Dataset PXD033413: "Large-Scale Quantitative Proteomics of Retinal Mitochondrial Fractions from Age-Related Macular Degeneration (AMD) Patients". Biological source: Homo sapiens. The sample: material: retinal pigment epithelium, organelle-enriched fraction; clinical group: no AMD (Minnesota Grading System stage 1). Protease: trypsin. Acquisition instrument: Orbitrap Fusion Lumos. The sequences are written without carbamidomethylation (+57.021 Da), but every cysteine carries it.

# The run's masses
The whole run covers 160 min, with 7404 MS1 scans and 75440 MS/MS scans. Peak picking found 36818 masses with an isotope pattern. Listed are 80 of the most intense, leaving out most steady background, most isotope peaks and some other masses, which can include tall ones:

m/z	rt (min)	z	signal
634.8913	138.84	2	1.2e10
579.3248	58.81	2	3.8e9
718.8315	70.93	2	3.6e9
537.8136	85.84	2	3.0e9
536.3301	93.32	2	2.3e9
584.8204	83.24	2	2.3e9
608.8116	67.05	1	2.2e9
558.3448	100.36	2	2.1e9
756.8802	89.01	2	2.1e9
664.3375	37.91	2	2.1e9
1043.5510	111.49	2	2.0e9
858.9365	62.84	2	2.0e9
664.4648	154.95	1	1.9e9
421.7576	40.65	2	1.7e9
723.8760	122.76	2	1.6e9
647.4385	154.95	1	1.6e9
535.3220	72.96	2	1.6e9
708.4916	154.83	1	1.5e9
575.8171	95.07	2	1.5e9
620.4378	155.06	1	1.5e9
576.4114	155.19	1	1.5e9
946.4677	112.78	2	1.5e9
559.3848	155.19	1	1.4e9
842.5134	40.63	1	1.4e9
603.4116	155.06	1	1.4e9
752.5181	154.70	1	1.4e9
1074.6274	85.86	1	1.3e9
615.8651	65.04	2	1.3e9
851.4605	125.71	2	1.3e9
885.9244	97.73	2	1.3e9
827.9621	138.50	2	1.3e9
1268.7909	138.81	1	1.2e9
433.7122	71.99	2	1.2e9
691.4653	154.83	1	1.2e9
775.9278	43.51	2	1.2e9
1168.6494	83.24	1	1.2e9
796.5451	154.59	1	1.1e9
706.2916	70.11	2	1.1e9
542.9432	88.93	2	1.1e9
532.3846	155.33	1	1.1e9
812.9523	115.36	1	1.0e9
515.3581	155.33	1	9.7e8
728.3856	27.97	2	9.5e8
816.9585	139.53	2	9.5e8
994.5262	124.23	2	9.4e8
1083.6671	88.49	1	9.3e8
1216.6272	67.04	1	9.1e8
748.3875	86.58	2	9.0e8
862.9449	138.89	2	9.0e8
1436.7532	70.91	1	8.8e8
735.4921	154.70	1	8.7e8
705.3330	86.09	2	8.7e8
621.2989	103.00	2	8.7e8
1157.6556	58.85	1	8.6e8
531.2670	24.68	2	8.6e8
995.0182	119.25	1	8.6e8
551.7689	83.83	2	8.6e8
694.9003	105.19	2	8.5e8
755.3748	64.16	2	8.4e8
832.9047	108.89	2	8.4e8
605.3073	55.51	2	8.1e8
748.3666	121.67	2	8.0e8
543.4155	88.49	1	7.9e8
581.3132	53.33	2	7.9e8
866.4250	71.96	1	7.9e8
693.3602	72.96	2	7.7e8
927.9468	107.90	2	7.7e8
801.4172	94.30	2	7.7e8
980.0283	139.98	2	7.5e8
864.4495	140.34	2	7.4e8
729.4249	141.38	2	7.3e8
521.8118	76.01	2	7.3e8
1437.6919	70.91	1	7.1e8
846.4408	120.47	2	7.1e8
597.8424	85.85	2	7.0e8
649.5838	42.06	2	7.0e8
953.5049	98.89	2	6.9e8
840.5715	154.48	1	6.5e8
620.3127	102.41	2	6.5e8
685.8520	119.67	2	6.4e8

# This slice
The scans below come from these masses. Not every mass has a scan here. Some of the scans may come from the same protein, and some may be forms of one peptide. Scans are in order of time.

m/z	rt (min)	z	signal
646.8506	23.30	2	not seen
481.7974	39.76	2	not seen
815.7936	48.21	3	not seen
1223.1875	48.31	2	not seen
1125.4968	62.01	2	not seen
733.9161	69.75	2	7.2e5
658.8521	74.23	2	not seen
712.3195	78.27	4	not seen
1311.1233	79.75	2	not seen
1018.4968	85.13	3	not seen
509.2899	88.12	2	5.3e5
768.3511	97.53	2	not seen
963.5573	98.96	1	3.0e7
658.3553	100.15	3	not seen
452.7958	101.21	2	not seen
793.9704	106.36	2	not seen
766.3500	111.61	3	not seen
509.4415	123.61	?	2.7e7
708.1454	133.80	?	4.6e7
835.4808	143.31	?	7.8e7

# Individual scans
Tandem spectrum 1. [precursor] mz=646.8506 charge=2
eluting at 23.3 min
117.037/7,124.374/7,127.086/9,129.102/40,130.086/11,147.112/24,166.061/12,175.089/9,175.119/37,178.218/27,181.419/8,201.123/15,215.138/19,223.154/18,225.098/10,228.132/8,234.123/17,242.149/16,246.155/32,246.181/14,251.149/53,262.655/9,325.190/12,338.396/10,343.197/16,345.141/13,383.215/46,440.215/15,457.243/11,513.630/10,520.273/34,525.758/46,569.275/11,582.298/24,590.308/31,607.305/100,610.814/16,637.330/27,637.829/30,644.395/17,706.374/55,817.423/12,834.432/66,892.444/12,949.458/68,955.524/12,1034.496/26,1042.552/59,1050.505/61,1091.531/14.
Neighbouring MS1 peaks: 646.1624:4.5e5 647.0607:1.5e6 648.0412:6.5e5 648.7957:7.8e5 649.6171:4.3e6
Fragment assignments:
  147.112 y1 +K
  246.181 y2 +V
  644.395 y6
  955.524 y9 +SSH
  1042.552 y10 +S
  590.308 y11++ +H
  251.149 b2 +LH
  129.102 y1-H2O
  130.086 y1-NH3
  223.154 a2
Proposed peptide: LHSSSHPTSIVK
How sure: high
Close rivals: none close

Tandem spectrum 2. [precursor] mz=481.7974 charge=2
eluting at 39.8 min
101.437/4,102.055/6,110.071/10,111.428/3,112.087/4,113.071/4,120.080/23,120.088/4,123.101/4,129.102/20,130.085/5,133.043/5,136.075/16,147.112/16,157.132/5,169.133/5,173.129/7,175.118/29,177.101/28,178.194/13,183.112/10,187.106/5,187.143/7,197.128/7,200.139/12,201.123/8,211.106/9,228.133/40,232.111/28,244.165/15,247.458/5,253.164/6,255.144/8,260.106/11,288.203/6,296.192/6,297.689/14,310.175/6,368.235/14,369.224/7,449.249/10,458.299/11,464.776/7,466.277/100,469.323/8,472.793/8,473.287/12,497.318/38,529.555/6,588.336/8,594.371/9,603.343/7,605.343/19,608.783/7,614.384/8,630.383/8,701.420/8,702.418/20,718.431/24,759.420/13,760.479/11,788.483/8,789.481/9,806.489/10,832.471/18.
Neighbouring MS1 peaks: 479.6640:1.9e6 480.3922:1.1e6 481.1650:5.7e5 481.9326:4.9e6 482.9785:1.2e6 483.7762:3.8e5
Fragment assignments:
  175.118 y1 +R
  369.224 y3 +PP
  497.318 y4 +K
  310.175 b3 +D(-18.01)VI
  466.277 b4 +R
  594.371 b5 +K
  297.689 b5++
  788.483 b7 +PP
  255.144 y2-NH3
  449.249 b4-NH3
  760.479 a7
  472.793 precursor-H2O++
  473.287 precursor-NH3++
  112.087 imm(R-NH3)
Proposed peptide: D(-18.01)VIRKPPR
How sure: fairly high
Close rivals: none close

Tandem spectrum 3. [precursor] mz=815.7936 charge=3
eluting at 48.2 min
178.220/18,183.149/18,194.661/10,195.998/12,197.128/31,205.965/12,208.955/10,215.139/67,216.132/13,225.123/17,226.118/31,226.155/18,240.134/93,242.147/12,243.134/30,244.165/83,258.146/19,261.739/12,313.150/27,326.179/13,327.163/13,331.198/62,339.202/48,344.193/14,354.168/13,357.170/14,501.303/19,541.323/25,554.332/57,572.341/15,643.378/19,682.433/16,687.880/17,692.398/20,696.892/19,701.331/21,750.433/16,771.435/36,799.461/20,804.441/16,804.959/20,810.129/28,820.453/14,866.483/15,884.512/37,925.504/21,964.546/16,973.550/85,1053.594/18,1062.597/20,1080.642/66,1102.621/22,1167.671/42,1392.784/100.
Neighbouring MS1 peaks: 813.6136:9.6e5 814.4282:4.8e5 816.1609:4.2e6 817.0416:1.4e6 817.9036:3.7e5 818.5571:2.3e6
Fragment assignments:
  244.165 y2 +PK
  331.198 y3 +S
  501.303 y5 +AV
  572.341 y6 +A
  643.378 y7 +A
  771.435 y8 +Q
  884.512 y9 +I
  1080.642 y11 +PV
  1167.671 y12 +S
  1392.784 y14 +PQ
  696.892 y14++
  973.550 y19++
  243.134 b2 +EL
  925.504 b8
  1053.594 b9 +K
  226.155 y2-H2O
  242.147 y5-H2O++
  554.332 y6-H2O
  225.123 b2-H2O
  354.168 b3-H2O
  692.398 b6-H2O
  820.453 b7-H2O
  215.139 a2
  810.129 precursor-NH3+++
  197.128 int PV
  216.132 int SK
  226.118 int PQ
  240.134 int EK-H2O
  258.146 int EK
  313.150 int PQS
  339.202 int PIQ
  344.193 int QSK
Proposed peptide: ELEKPIQSKPQSPVIQAAAVSPK
How sure: high
Close rivals: none close

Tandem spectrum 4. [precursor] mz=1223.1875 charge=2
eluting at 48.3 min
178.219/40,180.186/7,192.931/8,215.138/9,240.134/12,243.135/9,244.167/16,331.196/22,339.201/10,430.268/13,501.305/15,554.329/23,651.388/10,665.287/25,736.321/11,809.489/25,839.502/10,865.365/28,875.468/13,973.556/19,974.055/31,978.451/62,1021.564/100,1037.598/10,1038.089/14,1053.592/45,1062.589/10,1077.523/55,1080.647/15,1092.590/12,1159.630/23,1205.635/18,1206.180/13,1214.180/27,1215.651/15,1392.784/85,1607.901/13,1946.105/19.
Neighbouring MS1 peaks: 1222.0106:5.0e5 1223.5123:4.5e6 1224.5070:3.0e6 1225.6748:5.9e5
Same neutral mass as scan 3, at another charge and at about the same time. Recurring here: that scan's b2, b9, y2, y3, y5, y11, y14 and y19++.
Fragment assignments:
  244.167 y2 +PK
  331.196 y3 +S
  430.268 y4 +V
  501.305 y5 +A
  1080.647 y11
  1392.784 y14 +PQS
  1607.901 y16 +SK
  1946.105 y19 +PIQ
  973.556 y19++
  1037.598 y20++ +K
  243.135 b2 +EL
  1053.592 b9
  554.329 y6-H2O
  1092.590 b21-H2O++
  215.138 a2
  1214.180 precursor-H2O++
  339.201 int PIQ
  974.055 y19++ isotope
Proposed peptide: ELEKPIQSKPQSPVIQAAAVSPK
How sure: fairly high
Close rivals: none close

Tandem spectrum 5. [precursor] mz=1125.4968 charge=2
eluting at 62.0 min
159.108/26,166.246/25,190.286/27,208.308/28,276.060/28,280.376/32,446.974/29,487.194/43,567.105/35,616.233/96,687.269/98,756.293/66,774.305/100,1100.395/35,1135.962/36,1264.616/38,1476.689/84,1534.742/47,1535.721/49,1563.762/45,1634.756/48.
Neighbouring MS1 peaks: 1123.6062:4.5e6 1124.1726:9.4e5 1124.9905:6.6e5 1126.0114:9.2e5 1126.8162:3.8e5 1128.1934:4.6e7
Fragment assignments:
  1264.616 y11
  1476.689 y13 +PD
  1634.756 y15 +AS
  487.194 b4
  616.233 b5 +E
  687.269 b6 +A
  774.305 b7 +S
  756.293 b7-H2O
Proposed peptide: YGEHEASPDNGQNEFSDIIK
How sure: fairly high
Close rivals: none close

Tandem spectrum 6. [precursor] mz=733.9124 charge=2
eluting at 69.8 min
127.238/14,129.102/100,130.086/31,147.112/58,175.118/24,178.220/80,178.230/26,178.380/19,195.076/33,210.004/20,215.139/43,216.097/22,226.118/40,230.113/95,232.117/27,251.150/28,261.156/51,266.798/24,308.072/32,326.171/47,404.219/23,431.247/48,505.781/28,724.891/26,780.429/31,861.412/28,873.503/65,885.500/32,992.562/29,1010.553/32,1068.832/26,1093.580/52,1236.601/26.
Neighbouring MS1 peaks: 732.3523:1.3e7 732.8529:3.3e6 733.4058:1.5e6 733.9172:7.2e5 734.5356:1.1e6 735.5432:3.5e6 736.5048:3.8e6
Fragment assignments:
  147.112 y1 +K
  261.156 y2 +N
  873.503 y8
  1010.553 y9 +H
  505.781 y9++
  215.139 b2 +IT
  780.429 b7
  1093.580 b10 +IAE
  129.102 y1-H2O
  130.086 y1-NH3
  992.562 y9-H2O
  326.171 b3-H2O
Proposed peptide: ITELHSVIAELNK
How sure: high
Close rivals: none close

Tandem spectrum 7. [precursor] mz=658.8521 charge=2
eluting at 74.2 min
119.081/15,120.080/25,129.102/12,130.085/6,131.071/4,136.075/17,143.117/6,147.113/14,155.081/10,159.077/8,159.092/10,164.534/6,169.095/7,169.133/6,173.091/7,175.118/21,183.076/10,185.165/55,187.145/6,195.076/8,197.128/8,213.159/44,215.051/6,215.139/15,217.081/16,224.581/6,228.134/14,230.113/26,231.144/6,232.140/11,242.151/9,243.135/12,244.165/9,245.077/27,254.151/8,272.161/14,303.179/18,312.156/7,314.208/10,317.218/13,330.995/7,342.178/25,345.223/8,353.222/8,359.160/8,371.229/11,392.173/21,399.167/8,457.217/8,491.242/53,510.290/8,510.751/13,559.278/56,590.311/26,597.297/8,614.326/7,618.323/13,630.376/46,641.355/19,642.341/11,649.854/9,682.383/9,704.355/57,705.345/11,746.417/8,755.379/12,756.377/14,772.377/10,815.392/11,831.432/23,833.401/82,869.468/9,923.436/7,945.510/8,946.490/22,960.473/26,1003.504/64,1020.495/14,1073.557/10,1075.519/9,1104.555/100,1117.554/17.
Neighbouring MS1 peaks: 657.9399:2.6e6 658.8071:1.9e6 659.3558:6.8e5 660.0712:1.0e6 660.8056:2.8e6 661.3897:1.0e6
Fragment assignments:
  175.118 y1 +R
  232.140 y2 +G
  392.173 y3 +C
  491.242 y4 +V
  590.311 y5 +V
  704.355 y6 +N
  833.401 y7 +E
  946.490 y8 +L
  1003.504 y9 +G
  1104.555 y10 +T
  213.159 b2 +VL
  314.208 b3 +T
  371.229 b4 +G
  815.392 y7-H2O
  353.222 b4-H2O
  185.165 a2
  649.854 precursor-H2O++
  159.077 int TG
  187.145 int LT-CO
  197.128 int LT-H2O
  215.139 int LT
  243.135 int LE
  254.151 int LTG-H2O
  272.161 int LTG
Proposed peptide: VLTGLENVVCGR
How sure: high
Close rivals: none close

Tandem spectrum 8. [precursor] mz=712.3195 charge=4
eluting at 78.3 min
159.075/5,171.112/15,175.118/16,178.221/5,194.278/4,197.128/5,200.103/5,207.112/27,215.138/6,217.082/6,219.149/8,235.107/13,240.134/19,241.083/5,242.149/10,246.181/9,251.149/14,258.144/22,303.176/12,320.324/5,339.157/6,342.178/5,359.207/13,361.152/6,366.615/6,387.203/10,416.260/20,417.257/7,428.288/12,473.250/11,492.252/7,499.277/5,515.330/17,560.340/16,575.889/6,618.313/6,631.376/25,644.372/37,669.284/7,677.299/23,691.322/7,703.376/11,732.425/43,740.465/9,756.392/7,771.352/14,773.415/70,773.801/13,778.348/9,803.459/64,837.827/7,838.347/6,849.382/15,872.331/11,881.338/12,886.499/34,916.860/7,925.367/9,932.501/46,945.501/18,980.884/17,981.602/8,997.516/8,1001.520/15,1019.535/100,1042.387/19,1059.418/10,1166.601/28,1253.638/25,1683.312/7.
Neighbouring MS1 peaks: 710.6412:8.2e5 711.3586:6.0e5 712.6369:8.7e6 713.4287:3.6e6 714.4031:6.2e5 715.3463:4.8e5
Fragment assignments:
  175.118 y1 +R
  303.176 y2 +Q
  416.260 y3 +L
  515.330 y4 +V
  644.372 y5 +E
  773.415 y6 +E
  886.499 y7 +I
  251.149 b2 +HL
  669.284 b6
  1042.387 b9 +EDE
  837.827 b14++
  881.338 b15++ +S
  916.860 b16++ +A
  980.884 b17++ +Q
  756.392 y6-NH3
  997.516 y8-NH3
  872.331 b15-H2O++
Proposed peptide: HLESSDEDEKMDEESAQIEEVLQR
How sure: high
Close rivals: none close
Looks chimeric with: GLSFSEATASNLVK/2 at m/z 712.37, with b2 171.112, y2 246.181, b3 258.144, y5 560.340, y6 631.376, y7 732.425, y8 803.459, y9 932.501, y10 1019.535, y11 1166.601, y12 1253.638

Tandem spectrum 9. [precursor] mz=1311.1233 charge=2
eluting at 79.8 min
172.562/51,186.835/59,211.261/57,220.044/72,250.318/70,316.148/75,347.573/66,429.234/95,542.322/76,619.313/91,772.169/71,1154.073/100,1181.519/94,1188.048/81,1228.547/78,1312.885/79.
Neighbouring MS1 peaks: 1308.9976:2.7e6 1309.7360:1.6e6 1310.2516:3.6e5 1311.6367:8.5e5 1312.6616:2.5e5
Fragment assignments:
  619.313 y5
  316.148 b3 +LSD
  429.234 b4 +L
  542.322 b5 +L
Proposed peptide: LSDLLEVDKDEALTESDEHFSTK
How sure: low
Close rivals: none close

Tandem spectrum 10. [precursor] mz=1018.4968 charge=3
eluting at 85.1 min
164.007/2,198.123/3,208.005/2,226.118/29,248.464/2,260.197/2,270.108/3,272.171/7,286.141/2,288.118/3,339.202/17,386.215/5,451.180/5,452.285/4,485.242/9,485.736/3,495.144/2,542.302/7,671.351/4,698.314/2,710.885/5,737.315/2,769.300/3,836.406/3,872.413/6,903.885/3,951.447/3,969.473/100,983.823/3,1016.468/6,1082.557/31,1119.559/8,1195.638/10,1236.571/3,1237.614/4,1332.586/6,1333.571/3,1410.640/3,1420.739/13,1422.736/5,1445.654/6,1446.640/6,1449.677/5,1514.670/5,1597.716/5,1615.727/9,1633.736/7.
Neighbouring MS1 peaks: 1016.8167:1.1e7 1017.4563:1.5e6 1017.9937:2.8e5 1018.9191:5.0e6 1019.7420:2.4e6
Fragment assignments:
  272.171 y2 +PR
  386.215 y3 +N
  542.302 y5 +GV
  671.351 y6 +E
  872.413 y8 +SN
  969.473 y9 +P
  485.242 y9++
  1082.557 y10 +L
  1195.638 y11 +I
  1420.739 y13 +PQ
  710.885 y13++
  288.118 b3 +ASE
  451.180 b4 +Y
  1016.468 b9
  1332.586 b12 +SND
  1445.654 b13 +L
  1633.736 b15 +ST
  951.447 y9-H2O
  270.108 b3-H2O
  1514.670 b14-H2O
  1615.727 b15-H2O
  198.123 int PQ-CO
  226.118 int PQ
  286.141 int STP
  339.202 int PQI
  452.285 int PQIL
Proposed peptide: ASEYITDVHSNDLSTPQILPSNEGVNPR
How sure: high
Close rivals: none close

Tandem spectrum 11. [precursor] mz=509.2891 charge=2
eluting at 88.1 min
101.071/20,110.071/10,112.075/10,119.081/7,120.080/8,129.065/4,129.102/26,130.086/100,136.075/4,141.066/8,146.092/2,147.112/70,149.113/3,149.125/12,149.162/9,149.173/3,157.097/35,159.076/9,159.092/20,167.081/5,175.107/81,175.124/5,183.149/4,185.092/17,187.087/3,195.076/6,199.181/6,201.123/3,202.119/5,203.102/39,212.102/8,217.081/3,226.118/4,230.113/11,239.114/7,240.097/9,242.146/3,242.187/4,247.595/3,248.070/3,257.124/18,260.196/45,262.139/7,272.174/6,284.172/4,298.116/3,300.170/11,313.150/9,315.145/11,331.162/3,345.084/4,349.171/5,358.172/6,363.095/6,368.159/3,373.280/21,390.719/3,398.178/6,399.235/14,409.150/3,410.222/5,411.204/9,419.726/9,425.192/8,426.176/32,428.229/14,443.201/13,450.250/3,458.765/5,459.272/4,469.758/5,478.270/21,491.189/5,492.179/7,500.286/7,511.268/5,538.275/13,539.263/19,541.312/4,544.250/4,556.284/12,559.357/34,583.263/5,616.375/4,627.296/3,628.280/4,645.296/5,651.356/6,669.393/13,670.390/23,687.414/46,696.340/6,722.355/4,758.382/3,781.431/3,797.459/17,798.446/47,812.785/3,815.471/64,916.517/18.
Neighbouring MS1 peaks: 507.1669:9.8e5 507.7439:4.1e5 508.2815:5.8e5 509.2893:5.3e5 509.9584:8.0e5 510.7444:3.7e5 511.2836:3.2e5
Fragment assignments:
  147.112 y1 +K
  260.196 y2 +I
  373.280 y3 +L
  559.357 y4 +W
  687.414 y5 +Q
  815.471 y6 +Q
  916.517 y7 +T
  458.765 y7++
  203.102 b2 +TT
  331.162 b3 +Q
  645.296 b5 +QW
  758.382 b6 +L
  129.102 y1-H2O
  130.086 y1-NH3
  242.187 y2-H2O
  670.390 y5-NH3
  798.446 y6-NH3
  450.250 y7-NH3++
  185.092 b2-H2O
  313.150 b3-H2O
  175.107 a2
  500.286 precursor-H2O++
  202.119 int TQ-CO
  212.102 int TQ-H2O
  230.113 int TQ
  257.124 int QQ
  272.174 int WL-CO
  300.170 int WL
  315.145 int QW
  358.172 int TQQ
  428.229 int QWL
  443.201 int QQW
  541.312 int QWLI
  544.250 int TQQW
  556.284 int QQWL
  101.071 imm(Q)
  159.092 imm(W)
Proposed peptide: TTQQWLIK
How sure: high
Close rivals: none close

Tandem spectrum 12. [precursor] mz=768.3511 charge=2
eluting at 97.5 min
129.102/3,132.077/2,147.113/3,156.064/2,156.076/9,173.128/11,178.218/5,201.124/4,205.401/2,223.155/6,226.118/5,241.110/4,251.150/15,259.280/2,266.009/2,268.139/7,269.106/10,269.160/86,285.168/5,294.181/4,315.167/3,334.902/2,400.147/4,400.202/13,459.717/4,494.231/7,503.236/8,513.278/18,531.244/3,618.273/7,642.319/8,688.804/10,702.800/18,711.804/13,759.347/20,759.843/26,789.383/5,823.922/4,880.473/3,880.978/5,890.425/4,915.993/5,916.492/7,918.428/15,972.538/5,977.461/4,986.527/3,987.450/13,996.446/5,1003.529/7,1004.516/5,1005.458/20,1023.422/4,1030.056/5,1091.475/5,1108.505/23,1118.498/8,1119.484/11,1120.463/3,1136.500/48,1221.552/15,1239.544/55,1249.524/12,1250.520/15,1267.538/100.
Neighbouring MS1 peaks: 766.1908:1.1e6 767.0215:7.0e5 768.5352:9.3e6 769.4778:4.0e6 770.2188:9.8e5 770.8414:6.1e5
Fragment assignments:
  269.160 y2 +HL
  400.202 y3 +M
  531.244 y4 +M
  618.273 y5 +S
  1023.422 y8 +EFE
  285.168 b2 +QR
  513.278 b4 +ID
  642.319 b5 +E
  789.383 b6 +F
  918.428 b7 +E
  459.717 b7++
  1005.458 b8 +S
  503.236 b8++
  1136.500 b9 +M
  1267.538 b10 +M
  702.800 b11++ +H
  251.150 y2-H2O
  268.139 b2-NH3
  987.450 b8-H2O
  494.231 b8-H2O++
  1118.498 b9-H2O
  1119.484 b9-NH3
  1249.524 b10-H2O
  1250.520 b10-NH3
  977.461 a8
  1108.505 a9
  1239.544 a10
  759.347 precursor-H2O++
  759.843 precursor-NH3++
  241.110 int MH-CO
  269.106 int MH
  400.147 int MMH
Proposed peptide: QRIDEFESMMHL
How sure: high
Close rivals: none close

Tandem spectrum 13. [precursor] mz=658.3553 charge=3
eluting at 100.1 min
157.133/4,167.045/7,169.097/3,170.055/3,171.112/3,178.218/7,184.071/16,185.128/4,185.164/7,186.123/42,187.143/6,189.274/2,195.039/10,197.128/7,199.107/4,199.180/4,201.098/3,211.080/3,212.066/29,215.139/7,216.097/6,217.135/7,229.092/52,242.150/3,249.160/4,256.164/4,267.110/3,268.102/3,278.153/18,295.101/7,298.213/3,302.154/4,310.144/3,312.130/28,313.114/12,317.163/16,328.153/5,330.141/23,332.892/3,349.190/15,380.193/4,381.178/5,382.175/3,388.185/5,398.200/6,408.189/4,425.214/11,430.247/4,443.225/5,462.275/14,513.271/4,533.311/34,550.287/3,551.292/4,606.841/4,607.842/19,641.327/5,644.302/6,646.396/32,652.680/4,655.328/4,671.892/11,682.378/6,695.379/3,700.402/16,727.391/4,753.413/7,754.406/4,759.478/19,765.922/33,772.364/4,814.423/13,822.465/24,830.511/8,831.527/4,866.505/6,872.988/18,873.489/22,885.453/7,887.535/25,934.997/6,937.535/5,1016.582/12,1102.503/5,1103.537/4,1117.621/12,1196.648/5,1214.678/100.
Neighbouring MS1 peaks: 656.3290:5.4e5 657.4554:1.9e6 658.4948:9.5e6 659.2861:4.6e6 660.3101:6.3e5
Fragment assignments:
  278.153 y2 +MK
  349.190 y3 +A
  462.275 y4 +L
  533.311 y5 +A
  646.396 y6 +I
  759.478 y7 +L
  830.511 y8 +A
  887.535 y9 +G
  1016.582 y10 +E
  1117.621 y11 +T
  1214.678 y12 +P
  607.842 y12++
  671.892 y13++ +K
  700.402 y14++ +G
  765.922 y15++ +M
  822.465 y16++ +L
  872.988 y17++ +T
  229.092 b2 +NN
  330.141 b3 +T
  443.225 b4 +L
  380.193 b7++ +MGK
  211.080 b2-H2O
  212.066 b2-NH3
  312.130 b3-H2O
  313.114 b3-NH3
  425.214 b4-H2O
  655.328 b13-H2O++
  201.098 a2
  652.680 precursor-NH3+++
  157.133 int AL-CO
  171.112 int PT-CO
  185.128 int AL
  186.123 int GK
  187.143 int TL-CO
  197.128 int TL-H2O
  199.107 int PT
  215.139 int TL
  216.097 int NT
  242.150 int GAL
  256.164 int ALA
  298.213 int ALI
  302.154 int LMG
  317.163 int MGK
  328.153 int PTE
  430.247 int LMGK
  873.489 y17++ isotope
Proposed peptide: NNTLMGKPTEGALIALAMK
How sure: high
Close rivals: none close

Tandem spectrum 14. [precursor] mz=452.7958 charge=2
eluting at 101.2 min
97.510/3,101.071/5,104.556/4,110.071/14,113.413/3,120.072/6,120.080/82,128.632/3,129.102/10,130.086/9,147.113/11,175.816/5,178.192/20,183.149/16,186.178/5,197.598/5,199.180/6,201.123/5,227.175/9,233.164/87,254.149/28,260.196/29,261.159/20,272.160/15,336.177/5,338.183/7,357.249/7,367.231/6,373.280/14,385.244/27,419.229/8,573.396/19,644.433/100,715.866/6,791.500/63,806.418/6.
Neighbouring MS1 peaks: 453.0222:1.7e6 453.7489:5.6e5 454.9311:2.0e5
Fragment assignments:
  147.113 y1 +K
  260.196 y2 +I
  373.280 y3 +L
  573.396 y5 +SL
  644.433 y6 +A
  791.500 y7 +F
  261.159 b2 +LF
  419.229 b4 +AS
  129.102 y1-H2O
  130.086 y1-NH3
  233.164 a2
  199.180 int LL-CO
  201.123 int SL
  227.175 int LL
  254.149 int ASL-H2O
  272.160 int ASL
  385.244 int ASLL
  120.080 imm(F)
Proposed peptide: LFASLLIK
How sure: high
Close rivals: none close

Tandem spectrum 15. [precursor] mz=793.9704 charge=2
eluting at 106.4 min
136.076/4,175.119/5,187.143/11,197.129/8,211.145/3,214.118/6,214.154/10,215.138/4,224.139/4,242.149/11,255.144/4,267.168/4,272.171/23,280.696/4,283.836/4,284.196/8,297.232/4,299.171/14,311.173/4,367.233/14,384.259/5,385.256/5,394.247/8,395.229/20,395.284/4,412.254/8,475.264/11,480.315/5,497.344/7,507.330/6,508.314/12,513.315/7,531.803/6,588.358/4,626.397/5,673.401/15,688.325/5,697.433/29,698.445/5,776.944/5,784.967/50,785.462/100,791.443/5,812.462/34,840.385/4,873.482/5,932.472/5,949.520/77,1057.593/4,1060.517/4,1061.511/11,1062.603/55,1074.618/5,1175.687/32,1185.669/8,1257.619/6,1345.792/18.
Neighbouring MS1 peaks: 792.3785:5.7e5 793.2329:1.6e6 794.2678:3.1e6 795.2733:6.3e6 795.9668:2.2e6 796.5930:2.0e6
Fragment assignments:
  175.119 y1 +R
  272.171 y2 +P
  385.256 y3 +I
  513.315 y4 +Q
  626.397 y5 +I
  697.433 y6 +A
  812.462 y7 +D
  949.520 y8 +H
  475.264 y8++
  1062.603 y9 +L
  531.803 y9++
  1175.687 y10 +L
  1345.792 y12 +GL
  673.401 y12++
  242.149 b2 +QL
  299.171 b3 +G
  412.254 b4 +L
  1074.618 b10
  255.144 y2-NH3
  224.139 b2-H2O
  394.247 b4-H2O
  395.229 b4-NH3
  507.330 b5-H2O
  508.314 b5-NH3
  873.482 b8-NH3
  1057.593 b10-NH3
  1185.669 b11-NH3
  214.154 a2
  384.259 a4
  784.967 precursor-H2O++
  785.462 precursor-NH3++
  211.145 int IP
  284.196 int LGL
Proposed peptide: QLGLLLHDAIQIPR
How sure: high
Close rivals: none close

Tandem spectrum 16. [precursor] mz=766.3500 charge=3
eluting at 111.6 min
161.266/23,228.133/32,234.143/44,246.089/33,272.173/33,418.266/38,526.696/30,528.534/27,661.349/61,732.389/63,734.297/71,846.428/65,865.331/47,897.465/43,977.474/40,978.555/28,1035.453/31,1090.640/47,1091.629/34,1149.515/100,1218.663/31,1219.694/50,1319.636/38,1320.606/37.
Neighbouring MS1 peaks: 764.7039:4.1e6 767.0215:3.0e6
Fragment assignments:
  234.143 y2 +SK
  418.266 y4 +LA
  661.349 y6 +DQ
  732.389 y7 +A
  846.428 y8 +N
  977.474 y9 +M
  1149.515 y11 +GD
  1319.636 y13 +GL
  734.297 b6
  865.331 b7 +M
  1035.453 b9 +LG
  228.133 int GLG
  246.089 int NM
Proposed peptide: ISQMCNMLGLGDMNADQLASK
How sure: high
Close rivals: none close

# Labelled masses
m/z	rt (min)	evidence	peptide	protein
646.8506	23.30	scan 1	LHSSSHPTSIVK	USP33
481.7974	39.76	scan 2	D(-18.01)VIRKPPR	ATP2C1
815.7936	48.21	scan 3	ELEKPIQSKPQSPVIQAAAVSPK	ARFGEF2
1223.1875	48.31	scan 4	ELEKPIQSKPQSPVIQAAAVSPK	ARFGEF2
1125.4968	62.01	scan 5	YGEHEASPDNGQNEFSDIIK	UTRN
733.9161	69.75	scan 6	ITELHSVIAELNK	MCC (or a close relative)
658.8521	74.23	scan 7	VLTGLENVVCGR	MCC (or a close relative)
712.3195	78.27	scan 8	HLESSDEDEKMDEESAQIEEVLQR	UTRN
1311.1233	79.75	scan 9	LSDLLEVDKDEALTESDEHFSTK (uncertain)	TRAPPC10, if the peptide is right
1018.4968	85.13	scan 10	ASEYITDVHSNDLSTPQILPSNEGVNPR	USP33
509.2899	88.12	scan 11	TTQQWLIK	MT-ATP6
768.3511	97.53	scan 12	QRIDEFESMMHL	ERMN
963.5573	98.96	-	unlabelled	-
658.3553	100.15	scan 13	NNTLMGKPTEGALIALAMK	ATP2C1
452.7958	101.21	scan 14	LFASLLIK	ARFGEF2 (or a close relative)
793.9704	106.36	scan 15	QLGLLLHDAIQIPR	UTRN
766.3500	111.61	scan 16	ISQMCNMLGLGDMNADQLASK	GET3
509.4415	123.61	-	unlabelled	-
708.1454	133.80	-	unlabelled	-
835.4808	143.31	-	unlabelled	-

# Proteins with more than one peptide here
- Scans 1 and 10: 2 peptides of Ubiquitin carboxyl-terminal hydrolase 33 (USP33, Q8TEY7). These scans cover residues 408-435 and 518-529 of its 942 residues.
- Scans 2 and 13: 2 peptides of Calcium-transporting ATPase type 2C member 1 (ATP2C1, P98194). These scans cover residues 418-436 and 757-764 of its 919 residues.
- Scans 3, 4 and 14: 2 peptides of Brefeldin A-inhibited guanine nucleotide-exchange protein 2 (ARFGEF2, Q9Y6D5). These scans cover residues 207-229 and 1545-1552 of its 1785 residues. 1 of the peptides could also come from a close relative.
- Scans 5, 8 and 15: 3 peptides of Utrophin (UTRN, P46939). These scans cover residues 4-23, 1792-1815 and 2990-3003 of its 3433 residues.
- Scans 6 and 7: 2 peptides of Isoform 2 of Colorectal mutant cancer protein (MCC, P23508-2). These scans cover residues 272-284 and 355-366 of its 1019 residues. Each could also come from a close relative.